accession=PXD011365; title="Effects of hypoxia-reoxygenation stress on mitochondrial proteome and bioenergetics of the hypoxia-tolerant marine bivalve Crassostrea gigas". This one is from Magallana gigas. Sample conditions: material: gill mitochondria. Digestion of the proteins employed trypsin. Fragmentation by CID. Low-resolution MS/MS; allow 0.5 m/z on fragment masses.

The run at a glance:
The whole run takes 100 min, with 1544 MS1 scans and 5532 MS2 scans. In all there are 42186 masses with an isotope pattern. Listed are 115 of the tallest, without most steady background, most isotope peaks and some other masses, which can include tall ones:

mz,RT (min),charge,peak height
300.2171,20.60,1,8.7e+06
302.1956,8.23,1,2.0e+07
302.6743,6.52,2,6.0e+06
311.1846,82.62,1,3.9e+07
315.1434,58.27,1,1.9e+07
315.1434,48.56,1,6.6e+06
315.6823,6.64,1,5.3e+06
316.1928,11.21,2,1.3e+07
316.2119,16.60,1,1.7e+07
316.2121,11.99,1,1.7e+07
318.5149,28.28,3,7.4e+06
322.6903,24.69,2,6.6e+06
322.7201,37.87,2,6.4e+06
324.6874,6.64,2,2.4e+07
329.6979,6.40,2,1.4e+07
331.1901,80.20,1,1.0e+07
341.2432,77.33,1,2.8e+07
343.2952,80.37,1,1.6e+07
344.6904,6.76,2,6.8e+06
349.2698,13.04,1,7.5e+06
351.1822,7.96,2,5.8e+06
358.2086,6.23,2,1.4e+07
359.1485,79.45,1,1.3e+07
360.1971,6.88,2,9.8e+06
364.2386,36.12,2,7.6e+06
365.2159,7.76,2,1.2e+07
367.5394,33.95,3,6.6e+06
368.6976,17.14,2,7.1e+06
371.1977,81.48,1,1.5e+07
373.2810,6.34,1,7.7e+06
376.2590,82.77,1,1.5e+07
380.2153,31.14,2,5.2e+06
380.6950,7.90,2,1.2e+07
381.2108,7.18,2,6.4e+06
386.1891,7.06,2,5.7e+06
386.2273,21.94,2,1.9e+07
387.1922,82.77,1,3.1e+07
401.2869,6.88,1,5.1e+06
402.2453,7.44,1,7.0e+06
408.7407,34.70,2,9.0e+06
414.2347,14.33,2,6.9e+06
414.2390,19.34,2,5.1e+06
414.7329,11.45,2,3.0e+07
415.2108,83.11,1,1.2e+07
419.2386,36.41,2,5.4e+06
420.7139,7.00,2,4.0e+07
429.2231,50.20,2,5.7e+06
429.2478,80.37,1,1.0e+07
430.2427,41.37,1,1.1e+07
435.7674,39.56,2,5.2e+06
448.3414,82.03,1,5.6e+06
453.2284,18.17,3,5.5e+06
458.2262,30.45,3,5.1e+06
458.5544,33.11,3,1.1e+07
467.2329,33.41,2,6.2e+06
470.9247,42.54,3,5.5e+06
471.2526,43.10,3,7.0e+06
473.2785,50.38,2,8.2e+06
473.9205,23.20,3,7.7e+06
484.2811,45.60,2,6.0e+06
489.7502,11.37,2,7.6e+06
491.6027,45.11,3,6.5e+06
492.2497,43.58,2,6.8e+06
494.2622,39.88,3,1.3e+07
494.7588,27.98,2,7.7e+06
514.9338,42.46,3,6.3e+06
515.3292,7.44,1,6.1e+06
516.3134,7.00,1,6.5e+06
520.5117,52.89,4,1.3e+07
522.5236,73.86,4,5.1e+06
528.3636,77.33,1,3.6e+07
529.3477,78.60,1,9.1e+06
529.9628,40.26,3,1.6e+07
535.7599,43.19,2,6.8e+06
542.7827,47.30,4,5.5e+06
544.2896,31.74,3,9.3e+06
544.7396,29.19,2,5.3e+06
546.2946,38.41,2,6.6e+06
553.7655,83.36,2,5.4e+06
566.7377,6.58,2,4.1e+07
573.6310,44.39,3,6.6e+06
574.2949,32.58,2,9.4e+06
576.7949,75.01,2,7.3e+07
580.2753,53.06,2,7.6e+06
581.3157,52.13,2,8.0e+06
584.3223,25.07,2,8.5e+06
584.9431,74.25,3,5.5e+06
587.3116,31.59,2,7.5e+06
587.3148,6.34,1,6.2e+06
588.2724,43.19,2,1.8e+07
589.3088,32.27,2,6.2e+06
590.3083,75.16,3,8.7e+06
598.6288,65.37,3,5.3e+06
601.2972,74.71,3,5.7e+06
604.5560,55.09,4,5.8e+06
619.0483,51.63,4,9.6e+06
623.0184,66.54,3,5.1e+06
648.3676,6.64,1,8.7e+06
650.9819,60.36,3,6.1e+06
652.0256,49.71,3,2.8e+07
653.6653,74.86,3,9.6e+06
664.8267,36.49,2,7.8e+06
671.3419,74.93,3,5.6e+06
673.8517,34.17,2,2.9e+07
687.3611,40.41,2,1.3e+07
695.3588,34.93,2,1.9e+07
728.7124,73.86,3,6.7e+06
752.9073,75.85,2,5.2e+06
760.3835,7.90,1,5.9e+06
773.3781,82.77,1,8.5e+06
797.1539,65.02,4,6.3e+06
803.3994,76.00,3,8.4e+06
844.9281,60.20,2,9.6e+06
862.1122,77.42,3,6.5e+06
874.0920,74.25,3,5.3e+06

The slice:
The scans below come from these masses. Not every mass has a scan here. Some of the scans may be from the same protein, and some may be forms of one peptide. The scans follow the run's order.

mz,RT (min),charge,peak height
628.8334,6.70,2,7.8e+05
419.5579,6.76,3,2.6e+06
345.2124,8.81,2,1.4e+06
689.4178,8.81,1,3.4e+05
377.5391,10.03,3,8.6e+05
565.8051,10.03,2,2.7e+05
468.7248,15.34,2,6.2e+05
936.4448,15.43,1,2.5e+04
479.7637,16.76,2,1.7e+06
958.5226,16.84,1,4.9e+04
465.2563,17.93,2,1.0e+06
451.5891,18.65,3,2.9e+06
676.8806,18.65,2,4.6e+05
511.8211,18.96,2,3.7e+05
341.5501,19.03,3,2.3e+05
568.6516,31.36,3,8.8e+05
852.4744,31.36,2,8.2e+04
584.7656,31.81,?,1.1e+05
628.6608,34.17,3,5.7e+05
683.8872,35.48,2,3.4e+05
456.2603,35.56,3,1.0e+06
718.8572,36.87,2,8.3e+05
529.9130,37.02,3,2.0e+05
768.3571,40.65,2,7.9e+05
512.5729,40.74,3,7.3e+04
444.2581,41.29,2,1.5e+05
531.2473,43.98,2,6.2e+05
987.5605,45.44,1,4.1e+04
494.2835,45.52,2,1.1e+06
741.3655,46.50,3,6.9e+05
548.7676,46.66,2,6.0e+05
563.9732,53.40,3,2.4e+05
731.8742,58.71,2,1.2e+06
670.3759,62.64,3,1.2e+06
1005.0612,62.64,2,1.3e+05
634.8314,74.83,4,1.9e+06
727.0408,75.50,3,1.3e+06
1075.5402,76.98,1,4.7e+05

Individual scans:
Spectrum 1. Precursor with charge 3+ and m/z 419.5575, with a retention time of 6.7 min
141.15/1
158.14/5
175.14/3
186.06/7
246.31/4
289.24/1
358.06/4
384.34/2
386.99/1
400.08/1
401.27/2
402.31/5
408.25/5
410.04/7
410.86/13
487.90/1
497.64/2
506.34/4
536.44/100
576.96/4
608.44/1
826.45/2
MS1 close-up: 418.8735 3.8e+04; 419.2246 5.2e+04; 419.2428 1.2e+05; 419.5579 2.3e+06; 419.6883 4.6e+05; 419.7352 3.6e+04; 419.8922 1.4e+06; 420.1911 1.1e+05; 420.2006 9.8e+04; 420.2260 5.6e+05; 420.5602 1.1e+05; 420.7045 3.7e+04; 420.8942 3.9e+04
Top candidate: NAPSKGQNVDVK [90%]
What each peak is: 158.14 a(2) | 186.06 b(2) | 246.31 y(2) | 358.06 y(10)+++ | 506.34 b(10)++ | 536.44 y(10)++

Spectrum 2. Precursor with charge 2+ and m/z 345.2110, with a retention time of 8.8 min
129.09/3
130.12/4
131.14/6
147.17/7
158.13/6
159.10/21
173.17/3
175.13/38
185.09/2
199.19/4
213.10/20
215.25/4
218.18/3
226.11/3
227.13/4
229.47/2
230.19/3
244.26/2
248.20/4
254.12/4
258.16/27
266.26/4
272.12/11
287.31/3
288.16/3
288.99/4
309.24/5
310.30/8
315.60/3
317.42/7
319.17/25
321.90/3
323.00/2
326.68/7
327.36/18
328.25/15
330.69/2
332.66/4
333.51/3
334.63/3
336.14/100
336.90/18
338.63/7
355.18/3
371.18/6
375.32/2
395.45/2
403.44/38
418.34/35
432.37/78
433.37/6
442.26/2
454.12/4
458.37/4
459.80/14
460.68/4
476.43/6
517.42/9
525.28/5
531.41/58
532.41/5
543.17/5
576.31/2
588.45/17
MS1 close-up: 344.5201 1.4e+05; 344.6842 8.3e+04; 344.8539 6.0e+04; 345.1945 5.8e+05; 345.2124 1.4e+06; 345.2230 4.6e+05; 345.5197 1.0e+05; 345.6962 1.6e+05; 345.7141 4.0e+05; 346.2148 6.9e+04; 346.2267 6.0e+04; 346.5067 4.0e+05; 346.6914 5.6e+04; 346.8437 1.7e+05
Top candidate: TGVIATK [90%]
What each peak is: 130.12 y(1)-NH3 | 131.14 a(2) | 147.17 y(1) | 159.10 b(2) | 248.20 y(2) | 258.16 b(3) | 319.17 y(3) | 336.14 prec-H2O++ | 371.18 b(4) | 432.37 y(4) | 433.37 y(4) isotope | 442.26 b(5) | 531.41 y(5) | 532.41 y(5) isotope | 588.45 y(6)

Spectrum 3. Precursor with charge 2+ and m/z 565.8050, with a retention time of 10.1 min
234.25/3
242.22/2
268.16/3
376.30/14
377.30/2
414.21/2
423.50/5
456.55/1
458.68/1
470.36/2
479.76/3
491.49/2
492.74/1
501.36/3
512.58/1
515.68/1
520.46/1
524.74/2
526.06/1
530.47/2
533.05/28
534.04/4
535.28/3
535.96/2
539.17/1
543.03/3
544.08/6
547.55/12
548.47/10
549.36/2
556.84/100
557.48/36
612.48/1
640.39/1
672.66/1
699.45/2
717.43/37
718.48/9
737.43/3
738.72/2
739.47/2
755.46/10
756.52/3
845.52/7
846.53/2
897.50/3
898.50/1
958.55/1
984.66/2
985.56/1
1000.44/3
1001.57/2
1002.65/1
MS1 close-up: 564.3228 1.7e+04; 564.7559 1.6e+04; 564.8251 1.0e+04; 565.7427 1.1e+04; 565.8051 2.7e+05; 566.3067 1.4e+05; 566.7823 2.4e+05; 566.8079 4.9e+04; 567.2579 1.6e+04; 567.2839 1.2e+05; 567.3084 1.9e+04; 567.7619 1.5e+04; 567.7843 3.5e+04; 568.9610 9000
Top candidate: ATIKPEDAASK [99%]
What each peak is: 234.25 y(2) | 268.16 b(3)-H2O | 376.30 y(4) | 377.30 y(4) isotope | 423.50 y(8)++ | 479.76 y(9)++ | 530.47 y(10)++ | 556.84 prec-H2O++ | 717.43 y(7) | 718.48 y(7) isotope | 737.43 b(7)-H2O | 755.46 b(7) | 756.52 b(7) isotope | 845.52 y(8) | 846.53 y(8) isotope | 897.50 b(9) | 898.50 b(9) isotope

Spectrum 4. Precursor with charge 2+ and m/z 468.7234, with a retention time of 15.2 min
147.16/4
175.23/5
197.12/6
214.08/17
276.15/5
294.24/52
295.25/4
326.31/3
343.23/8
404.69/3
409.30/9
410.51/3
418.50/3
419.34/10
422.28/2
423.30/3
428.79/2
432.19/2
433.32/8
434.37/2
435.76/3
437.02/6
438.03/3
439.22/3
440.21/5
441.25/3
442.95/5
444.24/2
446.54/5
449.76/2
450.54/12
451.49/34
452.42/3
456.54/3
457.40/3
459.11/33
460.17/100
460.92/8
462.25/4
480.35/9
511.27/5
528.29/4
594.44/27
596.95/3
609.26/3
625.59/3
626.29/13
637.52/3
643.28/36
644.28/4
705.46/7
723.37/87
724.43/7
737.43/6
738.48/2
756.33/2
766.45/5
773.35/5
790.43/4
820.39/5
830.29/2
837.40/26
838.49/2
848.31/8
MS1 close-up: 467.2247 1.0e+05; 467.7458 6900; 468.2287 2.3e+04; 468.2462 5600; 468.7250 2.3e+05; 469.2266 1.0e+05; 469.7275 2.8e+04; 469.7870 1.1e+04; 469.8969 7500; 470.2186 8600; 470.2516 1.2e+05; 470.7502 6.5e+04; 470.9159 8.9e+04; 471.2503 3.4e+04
Top candidate: VNENADFK [99%]
What each peak is: 147.16 y(1) | 197.12 b(2)-NH3 | 214.08 b(2) | 294.24 y(2) | 343.23 b(3) | 409.30 y(3) | 419.34 y(7)++ | 440.21 b(4)-NH3 | 460.17 prec-H2O++ | 462.25 y(4)-H2O | 480.35 y(4) | 511.27 b(5)-NH3 | 528.29 b(5) | 594.44 y(5) | 626.29 b(6)-NH3 | 643.28 b(6) | 644.28 b(6) isotope | 705.46 y(6)-H2O | 723.37 y(6) | 724.43 y(6) isotope | 773.35 b(7)-NH3 | 790.43 b(7) | 820.39 y(7)-NH3 | 837.40 y(7) | 838.49 y(7) isotope

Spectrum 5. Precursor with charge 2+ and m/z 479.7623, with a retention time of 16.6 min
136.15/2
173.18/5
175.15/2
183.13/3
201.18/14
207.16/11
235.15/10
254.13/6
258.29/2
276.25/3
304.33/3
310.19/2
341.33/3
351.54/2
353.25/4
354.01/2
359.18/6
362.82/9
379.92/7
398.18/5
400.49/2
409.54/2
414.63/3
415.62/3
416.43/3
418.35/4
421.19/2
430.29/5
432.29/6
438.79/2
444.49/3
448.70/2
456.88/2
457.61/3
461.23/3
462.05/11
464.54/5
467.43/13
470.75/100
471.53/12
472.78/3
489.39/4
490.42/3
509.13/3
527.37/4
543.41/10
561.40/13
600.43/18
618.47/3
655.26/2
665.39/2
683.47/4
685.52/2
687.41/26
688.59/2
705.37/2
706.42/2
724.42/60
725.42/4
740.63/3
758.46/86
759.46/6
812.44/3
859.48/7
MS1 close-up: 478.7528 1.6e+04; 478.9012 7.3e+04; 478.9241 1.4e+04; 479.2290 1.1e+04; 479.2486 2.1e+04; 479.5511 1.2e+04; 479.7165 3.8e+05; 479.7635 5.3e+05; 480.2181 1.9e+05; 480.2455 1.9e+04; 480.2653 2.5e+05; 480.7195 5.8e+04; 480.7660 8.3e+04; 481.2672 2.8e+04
Top candidate: VTASGPGLEK [99%]
What each peak is: 173.18 a(2) | 183.13 b(2)-H2O | 201.18 b(2) | 254.13 b(3)-H2O | 258.29 y(2)-H2O | 276.25 y(2) | 341.33 b(4)-H2O | 359.18 b(4) | 398.18 b(5)-H2O | 430.29 y(9)++ | 470.75 prec-H2O++ | 543.41 y(5) | 600.43 y(6) | 665.39 b(8)-H2O | 683.47 b(8) | 687.41 y(7) | 688.59 y(7) isotope | 758.46 y(8) | 759.46 y(8) isotope | 812.44 b(9) | 859.48 y(9)

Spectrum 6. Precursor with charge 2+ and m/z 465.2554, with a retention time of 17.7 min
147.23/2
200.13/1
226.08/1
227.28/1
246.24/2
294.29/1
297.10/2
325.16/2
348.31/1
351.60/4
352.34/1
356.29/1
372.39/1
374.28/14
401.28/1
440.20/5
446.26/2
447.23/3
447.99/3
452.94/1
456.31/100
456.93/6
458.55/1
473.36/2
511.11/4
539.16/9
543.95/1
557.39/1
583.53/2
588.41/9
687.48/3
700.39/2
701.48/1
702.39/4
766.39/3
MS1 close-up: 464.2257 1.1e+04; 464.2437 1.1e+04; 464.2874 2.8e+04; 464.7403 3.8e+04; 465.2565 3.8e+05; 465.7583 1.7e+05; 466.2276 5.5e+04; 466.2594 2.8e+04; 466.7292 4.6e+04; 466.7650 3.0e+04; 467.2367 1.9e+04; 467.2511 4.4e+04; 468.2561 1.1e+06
Top candidate: QNVDVQVK [99%]
What each peak is: 246.24 y(2) | 325.16 b(3)-NH3 | 374.28 y(3) | 440.20 b(4)-NH3 | 456.31 prec-H2O++ | 473.36 y(4) | 539.16 b(5)-NH3 | 588.41 y(5) | 687.48 y(6) | 766.39 b(7)-NH3

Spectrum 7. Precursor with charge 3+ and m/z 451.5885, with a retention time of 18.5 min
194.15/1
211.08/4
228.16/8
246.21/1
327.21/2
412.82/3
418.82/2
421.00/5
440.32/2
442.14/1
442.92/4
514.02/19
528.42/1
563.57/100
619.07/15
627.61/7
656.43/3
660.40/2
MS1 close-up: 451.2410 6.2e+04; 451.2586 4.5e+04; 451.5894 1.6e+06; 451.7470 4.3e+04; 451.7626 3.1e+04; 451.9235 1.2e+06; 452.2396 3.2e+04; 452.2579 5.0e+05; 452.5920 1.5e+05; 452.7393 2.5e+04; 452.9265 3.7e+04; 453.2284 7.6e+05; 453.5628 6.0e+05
Top candidate: VQVGEPSKPANVK [99%]
What each peak is: 211.08 b(2)-NH3 | 228.16 b(2) | 246.21 y(2) | 327.21 b(3) | 418.82 y(12)+++ | 421.00 y(8)++ | 514.02 y(10)++ | 563.57 y(11)++ | 619.07 y(12)-NH3++ | 627.61 y(12)++ | 656.43 y(6)

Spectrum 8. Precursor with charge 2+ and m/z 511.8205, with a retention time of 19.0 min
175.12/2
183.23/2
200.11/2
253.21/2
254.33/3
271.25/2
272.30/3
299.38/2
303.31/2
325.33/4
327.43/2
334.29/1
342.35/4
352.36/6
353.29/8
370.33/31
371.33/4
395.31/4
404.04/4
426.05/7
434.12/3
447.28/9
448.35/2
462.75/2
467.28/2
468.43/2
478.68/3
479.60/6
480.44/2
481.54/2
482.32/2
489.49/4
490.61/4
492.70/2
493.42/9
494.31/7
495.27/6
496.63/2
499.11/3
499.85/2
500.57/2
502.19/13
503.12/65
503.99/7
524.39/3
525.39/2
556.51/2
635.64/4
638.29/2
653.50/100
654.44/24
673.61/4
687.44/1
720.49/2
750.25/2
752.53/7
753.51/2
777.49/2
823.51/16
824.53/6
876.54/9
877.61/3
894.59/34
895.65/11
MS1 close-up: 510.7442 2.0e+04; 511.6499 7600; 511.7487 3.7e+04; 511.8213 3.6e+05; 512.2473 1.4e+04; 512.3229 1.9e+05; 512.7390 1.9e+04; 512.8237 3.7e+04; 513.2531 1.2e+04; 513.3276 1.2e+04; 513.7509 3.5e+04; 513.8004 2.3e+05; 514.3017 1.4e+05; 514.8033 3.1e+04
Top candidate: KAAVPGPVGVK [99%]
What each peak is: 183.23 b(2)-NH3 | 253.21 b(3)-H2O | 271.25 b(3) | 342.35 a(4) | 352.36 b(4)-H2O | 353.29 b(4)-NH3 | 370.33 b(4) | 371.33 b(4) isotope | 482.32 y(5)-NH3 | 503.12 prec-H2O++ | 524.39 b(6) | 653.50 y(7) | 654.44 y(7) isotope | 720.49 b(8) | 752.53 y(8) | 753.51 y(8) isotope | 777.49 b(9) | 823.51 y(9) | 824.53 y(9) isotope | 876.54 b(10) | 894.59 y(10) | 895.65 y(10) isotope

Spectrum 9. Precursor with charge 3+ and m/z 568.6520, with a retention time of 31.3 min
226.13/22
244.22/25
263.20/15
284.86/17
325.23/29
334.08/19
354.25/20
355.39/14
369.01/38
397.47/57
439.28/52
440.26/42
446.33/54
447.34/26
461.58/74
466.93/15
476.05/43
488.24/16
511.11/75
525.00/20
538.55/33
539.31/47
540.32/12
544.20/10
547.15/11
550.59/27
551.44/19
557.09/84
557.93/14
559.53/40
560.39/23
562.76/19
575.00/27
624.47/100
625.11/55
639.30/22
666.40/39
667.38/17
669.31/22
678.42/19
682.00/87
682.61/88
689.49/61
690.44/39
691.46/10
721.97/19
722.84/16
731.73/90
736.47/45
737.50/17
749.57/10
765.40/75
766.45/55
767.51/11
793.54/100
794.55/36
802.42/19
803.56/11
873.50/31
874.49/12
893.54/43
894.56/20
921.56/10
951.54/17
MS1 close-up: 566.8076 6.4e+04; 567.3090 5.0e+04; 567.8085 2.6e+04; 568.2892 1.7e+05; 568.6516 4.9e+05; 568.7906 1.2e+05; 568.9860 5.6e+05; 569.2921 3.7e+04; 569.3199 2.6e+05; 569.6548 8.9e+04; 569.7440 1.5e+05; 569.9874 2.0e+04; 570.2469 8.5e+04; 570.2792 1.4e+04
Top candidate: QNVDVQVKGPAPVQPK [99%]
What each peak is: 226.13 b(2)-NH3 or y(2)-H2O | 244.22 y(2) | 284.86 y(5)++ | 325.23 b(3)-NH3 | 354.25 y(3)-H2O | 397.47 y(8)++ | 461.58 y(9)++ | 488.24 y(14)+++ | 511.11 y(10)++ | 562.76 prec-H2O+++ | 575.00 y(11)++ | 624.47 y(12)++ | 639.30 y(6) | 682.00 y(13)++ | 731.73 y(14)++ | 736.47 y(7) | 737.50 y(7) isotope | 793.54 y(8) | 794.55 y(8) isotope | 921.56 y(9)

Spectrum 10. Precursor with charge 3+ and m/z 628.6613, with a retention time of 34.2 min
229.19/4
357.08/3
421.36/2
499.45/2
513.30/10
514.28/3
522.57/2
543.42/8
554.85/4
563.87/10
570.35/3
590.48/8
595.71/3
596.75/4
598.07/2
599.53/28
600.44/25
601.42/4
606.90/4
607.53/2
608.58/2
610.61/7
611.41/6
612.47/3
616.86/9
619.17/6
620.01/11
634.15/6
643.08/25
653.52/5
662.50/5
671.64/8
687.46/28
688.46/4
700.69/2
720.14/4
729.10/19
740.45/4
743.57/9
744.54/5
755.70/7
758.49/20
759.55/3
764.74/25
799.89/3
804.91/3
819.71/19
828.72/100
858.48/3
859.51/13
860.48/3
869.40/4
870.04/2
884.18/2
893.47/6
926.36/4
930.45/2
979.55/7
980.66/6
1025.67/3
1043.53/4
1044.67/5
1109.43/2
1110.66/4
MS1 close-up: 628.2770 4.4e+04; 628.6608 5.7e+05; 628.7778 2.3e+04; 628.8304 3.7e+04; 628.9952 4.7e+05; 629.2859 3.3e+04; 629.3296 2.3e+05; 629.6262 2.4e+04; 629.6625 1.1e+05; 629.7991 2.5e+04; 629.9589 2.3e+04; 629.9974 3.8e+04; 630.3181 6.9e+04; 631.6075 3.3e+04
Against scan 5, this peptide measures about 925.45 Da heavier. Shared peaks include scan 5's y(5), y(7), y(8) and y(9).
Top candidate: VEGAAGDPTKVTASGPGLEK [99%]
What each peak is: 229.19 b(2) | 513.30 b(11)++ | 543.42 y(5) | 563.87 b(12)++ | 590.48 b(13)-H2O++ | 599.53 b(13)++ | 643.08 y(13)++ or b(14)++ | 671.64 b(15)++ | 687.46 y(7) | 688.46 y(7) isotope | 700.69 y(14)++ | 729.10 y(15)++ | 740.45 y(8)-H2O | 758.49 y(8) | 759.55 y(8) isotope | 764.74 y(16)++ | 819.71 y(18)-H2O++ | 828.72 y(18)++ | 859.51 y(9) | 1025.67 b(11)

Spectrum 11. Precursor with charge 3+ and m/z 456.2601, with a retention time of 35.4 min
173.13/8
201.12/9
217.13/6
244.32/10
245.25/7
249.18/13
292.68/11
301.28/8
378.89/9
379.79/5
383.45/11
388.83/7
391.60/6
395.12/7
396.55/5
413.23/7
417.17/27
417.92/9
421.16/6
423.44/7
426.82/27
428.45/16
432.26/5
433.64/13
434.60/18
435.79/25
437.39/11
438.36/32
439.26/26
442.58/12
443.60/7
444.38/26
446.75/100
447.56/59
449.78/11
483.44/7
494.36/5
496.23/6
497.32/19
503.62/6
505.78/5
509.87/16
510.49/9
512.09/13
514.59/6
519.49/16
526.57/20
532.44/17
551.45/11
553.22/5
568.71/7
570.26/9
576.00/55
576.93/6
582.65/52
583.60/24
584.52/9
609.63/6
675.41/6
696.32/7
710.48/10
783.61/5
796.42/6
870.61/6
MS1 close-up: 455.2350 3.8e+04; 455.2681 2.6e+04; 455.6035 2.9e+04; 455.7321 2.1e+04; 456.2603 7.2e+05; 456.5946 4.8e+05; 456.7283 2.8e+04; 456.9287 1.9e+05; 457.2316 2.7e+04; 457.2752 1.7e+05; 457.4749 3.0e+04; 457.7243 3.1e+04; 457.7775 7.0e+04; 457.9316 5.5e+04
Top candidate: DTIRPSISPVPGK [99%]
What each peak is: 217.13 b(2) | 249.18 y(5)++ | 301.28 y(3) | 426.82 b(8)-H2O++ | 435.79 b(8)++ | 497.32 y(5) | 510.49 y(10)-H2O++ | 519.49 y(10)++ | 576.00 y(11)++ | 582.65 b(11)++ | 783.61 b(7) | 870.61 b(8)

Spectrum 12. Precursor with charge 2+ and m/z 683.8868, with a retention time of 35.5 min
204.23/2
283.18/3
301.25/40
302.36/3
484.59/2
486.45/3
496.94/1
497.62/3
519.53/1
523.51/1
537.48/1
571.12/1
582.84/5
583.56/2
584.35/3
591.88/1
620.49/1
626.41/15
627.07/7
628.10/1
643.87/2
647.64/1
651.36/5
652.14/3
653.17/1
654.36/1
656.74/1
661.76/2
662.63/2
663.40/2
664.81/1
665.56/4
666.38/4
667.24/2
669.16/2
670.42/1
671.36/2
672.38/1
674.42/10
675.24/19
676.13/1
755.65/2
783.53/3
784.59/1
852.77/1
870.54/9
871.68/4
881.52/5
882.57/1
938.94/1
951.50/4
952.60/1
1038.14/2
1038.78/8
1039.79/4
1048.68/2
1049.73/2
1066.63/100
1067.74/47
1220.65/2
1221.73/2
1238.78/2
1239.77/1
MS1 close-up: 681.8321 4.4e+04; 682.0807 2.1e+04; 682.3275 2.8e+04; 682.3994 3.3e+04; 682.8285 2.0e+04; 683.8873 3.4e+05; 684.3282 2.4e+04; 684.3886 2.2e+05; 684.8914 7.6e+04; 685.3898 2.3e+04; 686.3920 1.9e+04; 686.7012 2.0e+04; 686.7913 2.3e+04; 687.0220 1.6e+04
The same neutral mass as scan 11, at another charge and at about the same time. Shared peaks include scan 11's b(7), b(8) and y(3).
Top candidate: DTIRPSISPVPGK [99%]
What each peak is: 204.23 y(2) | 283.18 y(3)-H2O | 301.25 y(3) | 486.45 b(4) | 583.56 b(5) | 584.35 y(6) | 626.41 y(12)++ | 670.42 b(6) | 675.24 prec-H2O++ | 783.53 b(7) | 870.54 b(8) | 871.68 b(8) isotope | 881.52 y(9) | 882.57 y(9) isotope | 1038.78 a(10) | 1048.68 b(10)-H2O | 1049.73 b(10)-H2O isotope | 1066.63 b(10) | 1067.74 b(10) isotope | 1220.65 b(12) | 1221.73 b(12) isotope

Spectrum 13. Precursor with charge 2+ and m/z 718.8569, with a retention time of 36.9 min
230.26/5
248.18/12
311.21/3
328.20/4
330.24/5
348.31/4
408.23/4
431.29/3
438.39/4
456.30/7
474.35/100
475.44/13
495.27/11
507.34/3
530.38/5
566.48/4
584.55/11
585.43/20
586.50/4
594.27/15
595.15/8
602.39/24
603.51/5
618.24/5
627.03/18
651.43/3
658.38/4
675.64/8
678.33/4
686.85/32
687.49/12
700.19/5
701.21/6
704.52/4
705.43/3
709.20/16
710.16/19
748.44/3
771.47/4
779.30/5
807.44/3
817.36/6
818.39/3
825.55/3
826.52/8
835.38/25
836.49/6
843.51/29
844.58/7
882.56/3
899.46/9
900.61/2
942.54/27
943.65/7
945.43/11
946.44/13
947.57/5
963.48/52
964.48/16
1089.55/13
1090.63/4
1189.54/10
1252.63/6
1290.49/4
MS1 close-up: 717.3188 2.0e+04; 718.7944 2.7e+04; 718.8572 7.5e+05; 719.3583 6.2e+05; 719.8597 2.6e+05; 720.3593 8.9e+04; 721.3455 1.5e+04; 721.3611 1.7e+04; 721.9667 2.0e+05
Top candidate: SPYM(ox)VQIQPETK [99%]
What each peak is: 230.26 y(2)-H2O | 248.18 y(2) | 330.24 b(3)-H2O | 348.31 b(3) | 456.30 y(4)-H2O | 474.35 y(4) | 475.44 y(4) isotope | 495.27 b(4) | 594.27 b(5) | 595.15 b(5) isotope | 602.39 y(5) | 603.51 y(5) isotope | 627.03 y(10)++ | 675.64 y(11)++ | 710.16 prec-H2O++ | 807.44 a(7) | 817.36 b(7)-H2O | 825.55 y(7)-H2O | 826.52 y(7)-NH3 | 835.38 b(7) | 836.49 b(7) isotope | 843.51 y(7) | 844.58 y(7) isotope | 942.54 y(8) | 943.65 y(8) isotope | 945.43 b(8)-H2O | 946.44 b(8)-NH3 | 947.57 b(8)-NH3 isotope | 963.48 b(8) | 964.48 b(8) isotope | 1089.55 y(9) | 1090.63 y(9) isotope | 1189.54 b(10) | 1252.63 y(10) | 1290.49 b(11)

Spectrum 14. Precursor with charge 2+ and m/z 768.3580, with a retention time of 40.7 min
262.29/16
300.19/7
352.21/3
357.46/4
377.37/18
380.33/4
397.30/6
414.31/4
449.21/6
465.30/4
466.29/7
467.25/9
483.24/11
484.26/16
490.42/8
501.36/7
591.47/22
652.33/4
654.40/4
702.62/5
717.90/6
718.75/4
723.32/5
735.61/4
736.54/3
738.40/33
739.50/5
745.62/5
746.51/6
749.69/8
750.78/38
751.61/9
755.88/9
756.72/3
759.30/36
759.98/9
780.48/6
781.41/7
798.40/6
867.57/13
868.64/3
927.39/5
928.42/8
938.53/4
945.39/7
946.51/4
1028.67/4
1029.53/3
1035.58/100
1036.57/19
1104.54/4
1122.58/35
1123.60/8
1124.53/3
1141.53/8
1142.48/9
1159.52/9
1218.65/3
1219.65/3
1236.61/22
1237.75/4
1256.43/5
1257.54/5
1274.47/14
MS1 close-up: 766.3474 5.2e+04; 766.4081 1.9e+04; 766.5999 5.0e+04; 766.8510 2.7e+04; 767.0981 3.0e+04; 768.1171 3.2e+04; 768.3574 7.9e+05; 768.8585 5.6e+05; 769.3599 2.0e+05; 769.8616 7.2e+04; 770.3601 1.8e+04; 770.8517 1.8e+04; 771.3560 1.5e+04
Top candidate: GGNANSPAEFTIDSR [99%]
What each peak is: 262.29 y(2) | 300.19 b(4) | 377.37 y(3) | 397.30 b(5)-NH3 | 414.31 b(5) | 483.24 b(6)-H2O | 484.26 b(6)-NH3 | 490.42 y(4) | 501.36 b(6) | 591.47 y(5) | 652.33 b(8)-NH3 | 654.40 y(12)++ | 738.40 y(6) | 739.50 y(6) isotope | 759.30 prec-H2O++ | 780.48 b(9)-H2O | 781.41 b(9)-NH3 | 798.40 b(9) | 867.57 y(7) | 868.64 y(7) isotope | 927.39 b(10)-H2O | 928.42 b(10)-NH3 | 938.53 y(8) | 945.39 b(10) | 946.51 b(10) isotope | 1035.58 y(9) | 1036.57 y(9) isotope | 1104.54 y(10)-H2O | 1122.58 y(10) | 1123.60 y(10) isotope | 1141.53 b(12)-H2O | 1142.48 b(12)-NH3 | 1159.52 b(12) | 1218.65 y(11)-H2O | 1236.61 y(11) | 1237.75 y(11) isotope | 1274.47 b(13)

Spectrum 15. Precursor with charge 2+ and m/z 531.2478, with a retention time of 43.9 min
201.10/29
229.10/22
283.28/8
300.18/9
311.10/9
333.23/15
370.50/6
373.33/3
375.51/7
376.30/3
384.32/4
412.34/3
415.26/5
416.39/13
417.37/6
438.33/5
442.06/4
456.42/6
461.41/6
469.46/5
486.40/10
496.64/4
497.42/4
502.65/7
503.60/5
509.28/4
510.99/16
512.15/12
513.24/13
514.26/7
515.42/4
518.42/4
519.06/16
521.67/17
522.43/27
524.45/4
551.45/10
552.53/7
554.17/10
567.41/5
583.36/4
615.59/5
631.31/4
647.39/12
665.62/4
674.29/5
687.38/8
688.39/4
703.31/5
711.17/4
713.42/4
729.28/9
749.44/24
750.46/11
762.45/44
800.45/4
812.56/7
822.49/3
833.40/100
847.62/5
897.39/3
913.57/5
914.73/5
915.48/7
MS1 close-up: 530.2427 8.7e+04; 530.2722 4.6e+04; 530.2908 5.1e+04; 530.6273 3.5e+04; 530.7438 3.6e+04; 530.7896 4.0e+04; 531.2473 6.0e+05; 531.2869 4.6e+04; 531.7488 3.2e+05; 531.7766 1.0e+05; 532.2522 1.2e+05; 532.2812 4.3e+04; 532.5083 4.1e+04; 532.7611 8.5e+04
Top candidate: DLADDAQWK [99%]
What each peak is: 201.10 a(2) | 229.10 b(2) | 300.18 b(3) | 333.23 y(2) | 415.26 b(4) | 461.41 y(3) | 522.43 prec-H2O++ | 647.39 y(5) | 729.28 b(7) | 762.45 y(6) | 833.40 y(7) | 897.39 b(8)-H2O | 915.48 b(8)

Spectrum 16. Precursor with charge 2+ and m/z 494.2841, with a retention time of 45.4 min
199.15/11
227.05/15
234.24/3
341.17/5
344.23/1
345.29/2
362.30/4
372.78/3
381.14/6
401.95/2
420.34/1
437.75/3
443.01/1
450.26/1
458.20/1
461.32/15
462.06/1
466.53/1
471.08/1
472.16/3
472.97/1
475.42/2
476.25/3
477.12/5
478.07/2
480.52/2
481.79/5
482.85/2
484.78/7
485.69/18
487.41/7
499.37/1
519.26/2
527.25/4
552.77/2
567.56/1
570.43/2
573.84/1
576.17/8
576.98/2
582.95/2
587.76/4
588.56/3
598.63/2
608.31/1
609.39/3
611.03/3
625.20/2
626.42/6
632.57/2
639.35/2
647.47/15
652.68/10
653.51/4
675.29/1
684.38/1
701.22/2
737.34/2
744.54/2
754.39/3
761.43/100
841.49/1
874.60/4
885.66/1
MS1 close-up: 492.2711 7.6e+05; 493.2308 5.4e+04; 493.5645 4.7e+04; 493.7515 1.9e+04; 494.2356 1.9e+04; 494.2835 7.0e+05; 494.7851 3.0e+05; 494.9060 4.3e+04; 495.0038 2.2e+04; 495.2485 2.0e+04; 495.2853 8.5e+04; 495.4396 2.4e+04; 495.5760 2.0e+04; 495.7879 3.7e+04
Top candidate: LLNWVQSK [99%]
What each peak is: 199.15 a(2) | 227.05 b(2) | 234.24 y(2) | 341.17 b(3) | 362.30 y(3) | 437.75 y(7)++ | 461.32 y(4) | 527.25 b(4) | 609.39 b(5)-NH3 | 626.42 b(5) | 647.47 y(5) | 737.34 b(6)-NH3 | 754.39 b(6) | 761.43 y(6) | 874.60 y(7)

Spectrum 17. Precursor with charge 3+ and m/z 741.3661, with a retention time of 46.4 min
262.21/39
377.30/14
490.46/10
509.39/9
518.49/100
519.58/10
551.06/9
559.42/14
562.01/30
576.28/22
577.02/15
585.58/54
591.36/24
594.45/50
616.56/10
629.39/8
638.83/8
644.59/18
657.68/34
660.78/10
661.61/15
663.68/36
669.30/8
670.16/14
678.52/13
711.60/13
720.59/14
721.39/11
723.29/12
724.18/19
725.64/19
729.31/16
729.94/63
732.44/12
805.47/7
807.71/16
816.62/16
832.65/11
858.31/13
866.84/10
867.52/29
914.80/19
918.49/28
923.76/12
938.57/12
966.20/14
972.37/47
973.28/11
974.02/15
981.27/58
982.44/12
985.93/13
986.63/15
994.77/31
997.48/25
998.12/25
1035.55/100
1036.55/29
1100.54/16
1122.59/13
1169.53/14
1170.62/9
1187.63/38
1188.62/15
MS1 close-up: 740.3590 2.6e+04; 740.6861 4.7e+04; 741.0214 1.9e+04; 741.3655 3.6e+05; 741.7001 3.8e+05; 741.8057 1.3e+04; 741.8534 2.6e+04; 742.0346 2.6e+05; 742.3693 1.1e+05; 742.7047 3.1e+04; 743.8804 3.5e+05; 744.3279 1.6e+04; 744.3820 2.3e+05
Against scan 14, the neutral mass is about 686.38 Da heavier. Recurring here: scan 14's y(2), y(3), y(5), y(7), y(8), y(9) and y(10). Shifted by that mass: that scan's b(4) to 986.63 (b(11) here), b(5) to 1100.54 (b(12) here), b(6) to 1187.63 (b(13) here).
Top candidate: AYGPGLKGGNANSPAEFTIDSR [99%]
What each peak is: 262.21 y(2) | 377.30 y(3) | 518.49 y(9)++ | 551.06 b(12)++ | 559.42 b(6) | 562.01 y(10)++ | 591.36 y(5) | 594.45 b(13)++ | 663.68 y(20)+++ | 678.52 b(15)++ | 711.60 y(13)++ | 816.62 b(17)++ | 832.65 y(16)++ | 867.52 y(7) | 923.76 b(19)++ | 938.57 y(8) | 966.20 y(19)++ | 981.27 b(20)++ | 986.63 b(11) | 994.77 y(20)++ | 1035.55 y(9) | 1036.55 y(9) isotope | 1100.54 b(12) | 1122.59 y(10) | 1187.63 b(13) | 1188.62 b(13) isotope

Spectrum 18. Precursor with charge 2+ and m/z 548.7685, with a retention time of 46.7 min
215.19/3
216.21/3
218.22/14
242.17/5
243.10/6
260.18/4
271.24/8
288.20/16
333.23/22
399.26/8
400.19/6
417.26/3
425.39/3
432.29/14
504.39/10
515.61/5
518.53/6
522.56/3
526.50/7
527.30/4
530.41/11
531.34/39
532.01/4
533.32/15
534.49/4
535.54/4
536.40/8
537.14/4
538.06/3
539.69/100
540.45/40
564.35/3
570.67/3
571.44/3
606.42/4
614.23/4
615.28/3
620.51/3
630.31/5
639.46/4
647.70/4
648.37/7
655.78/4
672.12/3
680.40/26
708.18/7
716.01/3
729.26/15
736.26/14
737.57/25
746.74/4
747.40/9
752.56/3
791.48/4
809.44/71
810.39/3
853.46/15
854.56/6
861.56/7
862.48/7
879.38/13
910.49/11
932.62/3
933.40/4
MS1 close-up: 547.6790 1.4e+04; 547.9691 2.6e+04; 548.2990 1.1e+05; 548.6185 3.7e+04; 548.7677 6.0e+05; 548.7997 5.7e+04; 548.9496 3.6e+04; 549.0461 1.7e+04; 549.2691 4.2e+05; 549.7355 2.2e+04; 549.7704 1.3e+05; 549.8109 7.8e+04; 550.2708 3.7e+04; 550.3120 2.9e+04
Top candidate: WTEFTVDAK [99%]
What each peak is: 218.22 y(2) | 260.18 a(2) | 288.20 b(2) | 333.23 y(3) | 399.26 b(3)-H2O | 417.26 b(3) | 432.29 y(4) | 533.32 y(5) | 534.49 y(5) isotope | 539.69 prec-H2O++ | 564.35 b(4) | 680.40 y(6) | 791.48 y(7)-H2O | 809.44 y(7) | 810.39 y(7) isotope | 879.38 b(7) | 910.49 y(8)

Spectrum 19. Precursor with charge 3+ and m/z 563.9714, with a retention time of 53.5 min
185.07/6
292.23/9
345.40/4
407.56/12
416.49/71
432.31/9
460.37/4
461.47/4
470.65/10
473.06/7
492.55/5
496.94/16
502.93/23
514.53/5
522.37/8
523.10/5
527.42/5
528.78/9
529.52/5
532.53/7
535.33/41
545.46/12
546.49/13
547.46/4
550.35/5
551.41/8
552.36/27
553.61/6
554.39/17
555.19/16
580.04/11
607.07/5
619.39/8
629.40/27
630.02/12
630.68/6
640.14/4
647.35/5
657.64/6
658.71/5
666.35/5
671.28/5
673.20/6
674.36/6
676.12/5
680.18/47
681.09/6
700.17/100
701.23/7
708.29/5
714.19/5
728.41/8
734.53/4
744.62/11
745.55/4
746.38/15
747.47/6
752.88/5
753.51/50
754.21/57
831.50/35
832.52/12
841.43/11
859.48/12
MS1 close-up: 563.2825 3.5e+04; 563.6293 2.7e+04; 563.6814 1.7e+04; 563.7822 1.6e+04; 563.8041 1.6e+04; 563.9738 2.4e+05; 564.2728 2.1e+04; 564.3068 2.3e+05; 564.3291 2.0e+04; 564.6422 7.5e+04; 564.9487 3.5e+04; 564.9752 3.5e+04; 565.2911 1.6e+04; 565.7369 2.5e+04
Top candidate: SPFTVDVLPDSASKVK [99%]
What each peak is: 185.07 b(2) | 416.49 y(8)++ | 461.47 y(4) | 502.93 y(14)+++ | 522.37 y(10)++ | 535.33 y(15)+++ | 580.04 y(11)++ or b(11)++ | 619.39 y(6) | 629.40 y(12)++ or b(6)-H2O | 647.35 b(6) | 680.18 y(13)++ | 728.41 b(7)-H2O | 734.53 y(7) | 744.62 y(14)-H2O++ | 746.38 b(7) | 747.47 b(7) isotope | 753.51 y(14)++ | 831.50 y(8) | 832.52 y(8) isotope | 841.43 b(8)-H2O | 859.48 b(8)

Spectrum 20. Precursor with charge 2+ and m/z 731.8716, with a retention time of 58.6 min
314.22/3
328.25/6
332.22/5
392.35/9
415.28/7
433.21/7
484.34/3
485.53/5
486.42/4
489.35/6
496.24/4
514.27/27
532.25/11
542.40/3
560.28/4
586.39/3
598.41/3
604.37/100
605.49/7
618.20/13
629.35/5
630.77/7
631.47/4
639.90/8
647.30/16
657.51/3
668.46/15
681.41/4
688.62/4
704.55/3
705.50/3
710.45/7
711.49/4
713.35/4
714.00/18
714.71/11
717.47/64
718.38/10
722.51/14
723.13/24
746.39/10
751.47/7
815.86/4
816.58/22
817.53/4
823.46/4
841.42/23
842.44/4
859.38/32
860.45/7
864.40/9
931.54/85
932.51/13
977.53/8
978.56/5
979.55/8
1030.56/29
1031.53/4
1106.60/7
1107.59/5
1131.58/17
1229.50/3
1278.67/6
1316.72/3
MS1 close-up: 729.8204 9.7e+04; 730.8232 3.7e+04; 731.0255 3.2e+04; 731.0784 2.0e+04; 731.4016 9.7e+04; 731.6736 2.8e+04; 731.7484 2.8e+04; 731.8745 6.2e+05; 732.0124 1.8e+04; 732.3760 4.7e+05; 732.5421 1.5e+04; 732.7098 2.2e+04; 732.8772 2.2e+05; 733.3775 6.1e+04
Relative to scan 19, this peptide measures about 227.16 Da lighter. Recurring here: that scan's b(6), b(7) and b(8). Shifted by that mass, divided by the ion's charge: scan 19's y(6) to 392.35 (y(4) here), y(8) to 604.37 (y(6) here), y(14)++ to 639.90 (y(12)++ here).
Top candidate: SPFTVDVLPDSASK [99%]
What each peak is: 314.22 b(3)-H2O | 332.22 b(3) | 392.35 y(4) | 415.28 b(4)-H2O | 433.21 b(4) | 514.27 b(5)-H2O | 532.25 b(5) | 586.39 y(6)-H2O | 604.37 y(6) | 605.49 y(6) isotope | 629.35 b(6)-H2O | 639.90 y(12)++ | 647.30 b(6) | 717.47 y(7) | 718.38 y(7) isotope | 723.13 prec-H2O++ | 746.39 b(7) | 816.58 y(8) | 817.53 y(8) isotope | 841.42 b(8)-H2O | 842.44 b(8)-H2O isotope | 859.38 b(8) | 860.45 b(8) isotope | 931.54 y(9) | 932.51 y(9) isotope | 1030.56 y(10) | 1031.53 y(10) isotope | 1131.58 y(11) | 1229.50 b(12) | 1278.67 y(12) | 1316.72 b(13)

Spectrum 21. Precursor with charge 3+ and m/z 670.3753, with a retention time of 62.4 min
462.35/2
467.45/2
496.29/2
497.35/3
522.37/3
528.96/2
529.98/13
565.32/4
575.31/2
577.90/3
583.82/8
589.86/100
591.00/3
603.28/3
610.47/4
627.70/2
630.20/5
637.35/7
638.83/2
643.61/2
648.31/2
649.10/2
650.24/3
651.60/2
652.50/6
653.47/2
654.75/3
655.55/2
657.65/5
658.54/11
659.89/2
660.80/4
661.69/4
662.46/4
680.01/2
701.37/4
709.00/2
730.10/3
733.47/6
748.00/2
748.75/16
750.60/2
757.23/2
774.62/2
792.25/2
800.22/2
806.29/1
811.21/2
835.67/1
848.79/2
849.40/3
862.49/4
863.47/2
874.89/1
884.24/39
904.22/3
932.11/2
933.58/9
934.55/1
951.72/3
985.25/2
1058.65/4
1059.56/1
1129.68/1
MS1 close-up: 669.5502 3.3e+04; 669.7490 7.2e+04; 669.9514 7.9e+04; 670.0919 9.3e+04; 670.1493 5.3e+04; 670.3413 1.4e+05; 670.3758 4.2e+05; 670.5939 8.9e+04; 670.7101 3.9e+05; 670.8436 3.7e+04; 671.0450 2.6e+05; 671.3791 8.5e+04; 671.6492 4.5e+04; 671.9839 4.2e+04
Top candidate: EIPSSPIKVPVEASIDLSK [99%]
What each peak is: 529.98 y(10)++ | 575.31 y(5) | 583.82 y(17)-H2O+++ | 589.86 y(17)+++ | 643.61 y(12)++ | 662.46 y(6) | 733.47 y(7) | 748.75 y(14)++ | 792.25 y(15)++ | 862.49 y(8) | 863.47 y(8) isotope | 884.24 y(17)++ | 933.58 b(9)-H2O | 934.55 b(9)-H2O isotope | 951.72 b(9) | 1058.65 y(10) | 1059.56 y(10) isotope

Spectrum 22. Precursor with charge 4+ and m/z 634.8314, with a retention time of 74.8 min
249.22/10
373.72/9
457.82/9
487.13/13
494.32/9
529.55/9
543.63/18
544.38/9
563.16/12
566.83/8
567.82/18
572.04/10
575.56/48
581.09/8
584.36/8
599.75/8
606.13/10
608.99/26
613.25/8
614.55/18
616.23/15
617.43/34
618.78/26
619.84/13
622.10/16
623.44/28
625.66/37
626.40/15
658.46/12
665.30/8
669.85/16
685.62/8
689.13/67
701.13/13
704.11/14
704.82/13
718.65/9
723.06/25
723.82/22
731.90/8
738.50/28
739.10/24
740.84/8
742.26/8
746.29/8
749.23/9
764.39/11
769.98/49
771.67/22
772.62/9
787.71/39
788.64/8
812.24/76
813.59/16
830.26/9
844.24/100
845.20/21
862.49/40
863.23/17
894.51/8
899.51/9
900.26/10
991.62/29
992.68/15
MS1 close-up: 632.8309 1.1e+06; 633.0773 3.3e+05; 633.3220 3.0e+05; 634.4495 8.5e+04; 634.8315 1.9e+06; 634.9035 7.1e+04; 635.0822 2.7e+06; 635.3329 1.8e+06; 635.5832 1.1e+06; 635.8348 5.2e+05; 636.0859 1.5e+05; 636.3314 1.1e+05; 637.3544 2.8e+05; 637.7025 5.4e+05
Top candidate: TQKLENVTM(ox)VLEFLERDEGIR [90%]
What each peak is: 457.82 b(8)++ | 575.56 y(14)+++ | 581.09 b(10)++ | 689.13 y(11)++ | 738.50 y(12)++ | 769.98 y(19)+++ | 812.24 y(13)++ | 813.59 b(7) | 862.49 y(14)++

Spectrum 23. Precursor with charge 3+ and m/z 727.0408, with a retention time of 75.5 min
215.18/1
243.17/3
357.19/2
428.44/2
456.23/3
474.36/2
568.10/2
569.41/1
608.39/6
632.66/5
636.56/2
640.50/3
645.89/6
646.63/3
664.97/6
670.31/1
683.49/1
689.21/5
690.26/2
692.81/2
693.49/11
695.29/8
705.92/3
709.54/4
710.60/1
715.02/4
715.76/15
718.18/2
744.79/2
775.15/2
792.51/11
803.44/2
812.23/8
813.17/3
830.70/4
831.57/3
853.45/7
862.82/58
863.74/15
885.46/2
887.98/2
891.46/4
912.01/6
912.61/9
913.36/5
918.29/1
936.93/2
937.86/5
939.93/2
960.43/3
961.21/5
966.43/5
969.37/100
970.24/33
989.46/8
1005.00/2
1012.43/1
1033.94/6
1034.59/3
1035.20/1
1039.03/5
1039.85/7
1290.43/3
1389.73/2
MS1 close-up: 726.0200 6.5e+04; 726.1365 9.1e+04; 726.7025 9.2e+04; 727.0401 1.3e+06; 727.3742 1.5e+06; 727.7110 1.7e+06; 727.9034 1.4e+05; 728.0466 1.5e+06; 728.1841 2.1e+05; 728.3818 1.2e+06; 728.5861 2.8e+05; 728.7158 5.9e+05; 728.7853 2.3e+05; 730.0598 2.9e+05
Top candidate: LENVTM(ox)VLEFLERDEGIR [99%]
What each peak is: 243.17 b(2) | 357.19 b(3) | 568.10 y(9)++ | 632.66 y(10)++ | 803.44 b(7) | 812.23 y(13)++ | 862.82 y(14)++ | 912.01 y(15)++ | 969.37 y(16)++

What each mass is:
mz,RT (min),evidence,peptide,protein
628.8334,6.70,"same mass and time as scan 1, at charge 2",NAPSKGQNVDVK,Filamin-C (K1PW06)
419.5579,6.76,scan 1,NAPSKGQNVDVK,Filamin-C (K1PW06)
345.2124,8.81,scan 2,TGVIATK,Filamin-C (K1PW06)
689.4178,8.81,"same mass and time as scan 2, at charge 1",TGVIATK,Filamin-C (K1PW06)
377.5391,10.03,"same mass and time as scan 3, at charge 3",ATIKPEDAASK,Filamin-C (K1PW06)
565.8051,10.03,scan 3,ATIKPEDAASK,Filamin-C (K1PW06)
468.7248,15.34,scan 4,VNENADFK,Filamin-C (K1PW06)
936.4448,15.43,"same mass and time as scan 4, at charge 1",VNENADFK,Filamin-C (K1PW06)
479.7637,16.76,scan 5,VTASGPGLEK,Filamin-C (K1PW06)
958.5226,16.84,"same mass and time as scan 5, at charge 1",VTASGPGLEK,Filamin-C (K1PW06)
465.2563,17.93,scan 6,QNVDVQVK,Filamin-C (K1PW06)
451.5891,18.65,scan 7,VQVGEPSKPANVK,Filamin-C (K1PW06)
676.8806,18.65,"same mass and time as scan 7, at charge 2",VQVGEPSKPANVK,Filamin-C (K1PW06)
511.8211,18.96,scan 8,KAAVPGPVGVK,Filamin-C (K1PW06)
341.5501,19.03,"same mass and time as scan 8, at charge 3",KAAVPGPVGVK,Filamin-C (K1PW06)
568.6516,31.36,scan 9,QNVDVQVKGPAPVQPK,Filamin-C (K1PW06)
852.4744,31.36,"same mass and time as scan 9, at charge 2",QNVDVQVKGPAPVQPK,Filamin-C (K1PW06)
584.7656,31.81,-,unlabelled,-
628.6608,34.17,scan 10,VEGAAGDPTKVTASGPGLEK,Filamin-C (K1PW06)
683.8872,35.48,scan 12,DTIRPSISPVPGK,Filamin-C (K1PW06)
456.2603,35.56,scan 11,DTIRPSISPVPGK,Filamin-C (K1PW06)
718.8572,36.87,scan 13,SPYM(ox)VQIQPETK,Filamin-C (K1PW06)
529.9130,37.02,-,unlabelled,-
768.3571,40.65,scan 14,GGNANSPAEFTIDSR,Filamin-C (K1PW06)
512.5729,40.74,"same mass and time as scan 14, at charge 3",GGNANSPAEFTIDSR,Filamin-C (K1PW06)
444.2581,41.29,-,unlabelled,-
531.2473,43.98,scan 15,DLADDAQWK,Filamin-C (K1PW06)
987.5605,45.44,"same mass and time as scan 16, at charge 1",LLNWVQSK,Filamin-C (K1PW06)
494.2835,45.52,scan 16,LLNWVQSK,Filamin-C (K1PW06)
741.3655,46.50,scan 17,AYGPGLKGGNANSPAEFTIDSR,Filamin-C (K1PW06)
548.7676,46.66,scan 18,WTEFTVDAK,Filamin-C (K1PW06)
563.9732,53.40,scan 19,SPFTVDVLPDSASKVK,Filamin-C (K1PW06)
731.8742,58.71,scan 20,SPFTVDVLPDSASK,Filamin-C (K1PW06)
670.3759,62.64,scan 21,EIPSSPIKVPVEASIDLSK,Filamin-C (K1PW06)
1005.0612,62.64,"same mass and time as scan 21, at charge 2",EIPSSPIKVPVEASIDLSK,Filamin-C (K1PW06)
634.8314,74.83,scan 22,TQKLENVTM(ox)VLEFLERDEGIR,Filamin-C (K1PW06)
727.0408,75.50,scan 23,LENVTM(ox)VLEFLERDEGIR,Filamin-C (K1PW06)
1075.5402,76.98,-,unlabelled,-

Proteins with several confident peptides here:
- Scans 1, 2, 3, 4, 5, 6, 7, 8, 9, 10, 11, 12, 13, 14, 15, 16, 17, 18, 19, 20, 21, 22 and 23: 22 peptides of Filamin-C (CGI_10003521, K1PW06, Magallana gigas). These scans cover residues 23-31, 89-109, 162-169, 425-451, 491-503, 562-569, 723-734, 758-766, 836-848, 924-942, 1023-1060, 1215-1225, 1256-1271, 1345-1356 and 1440-1450 of its 3016 residues.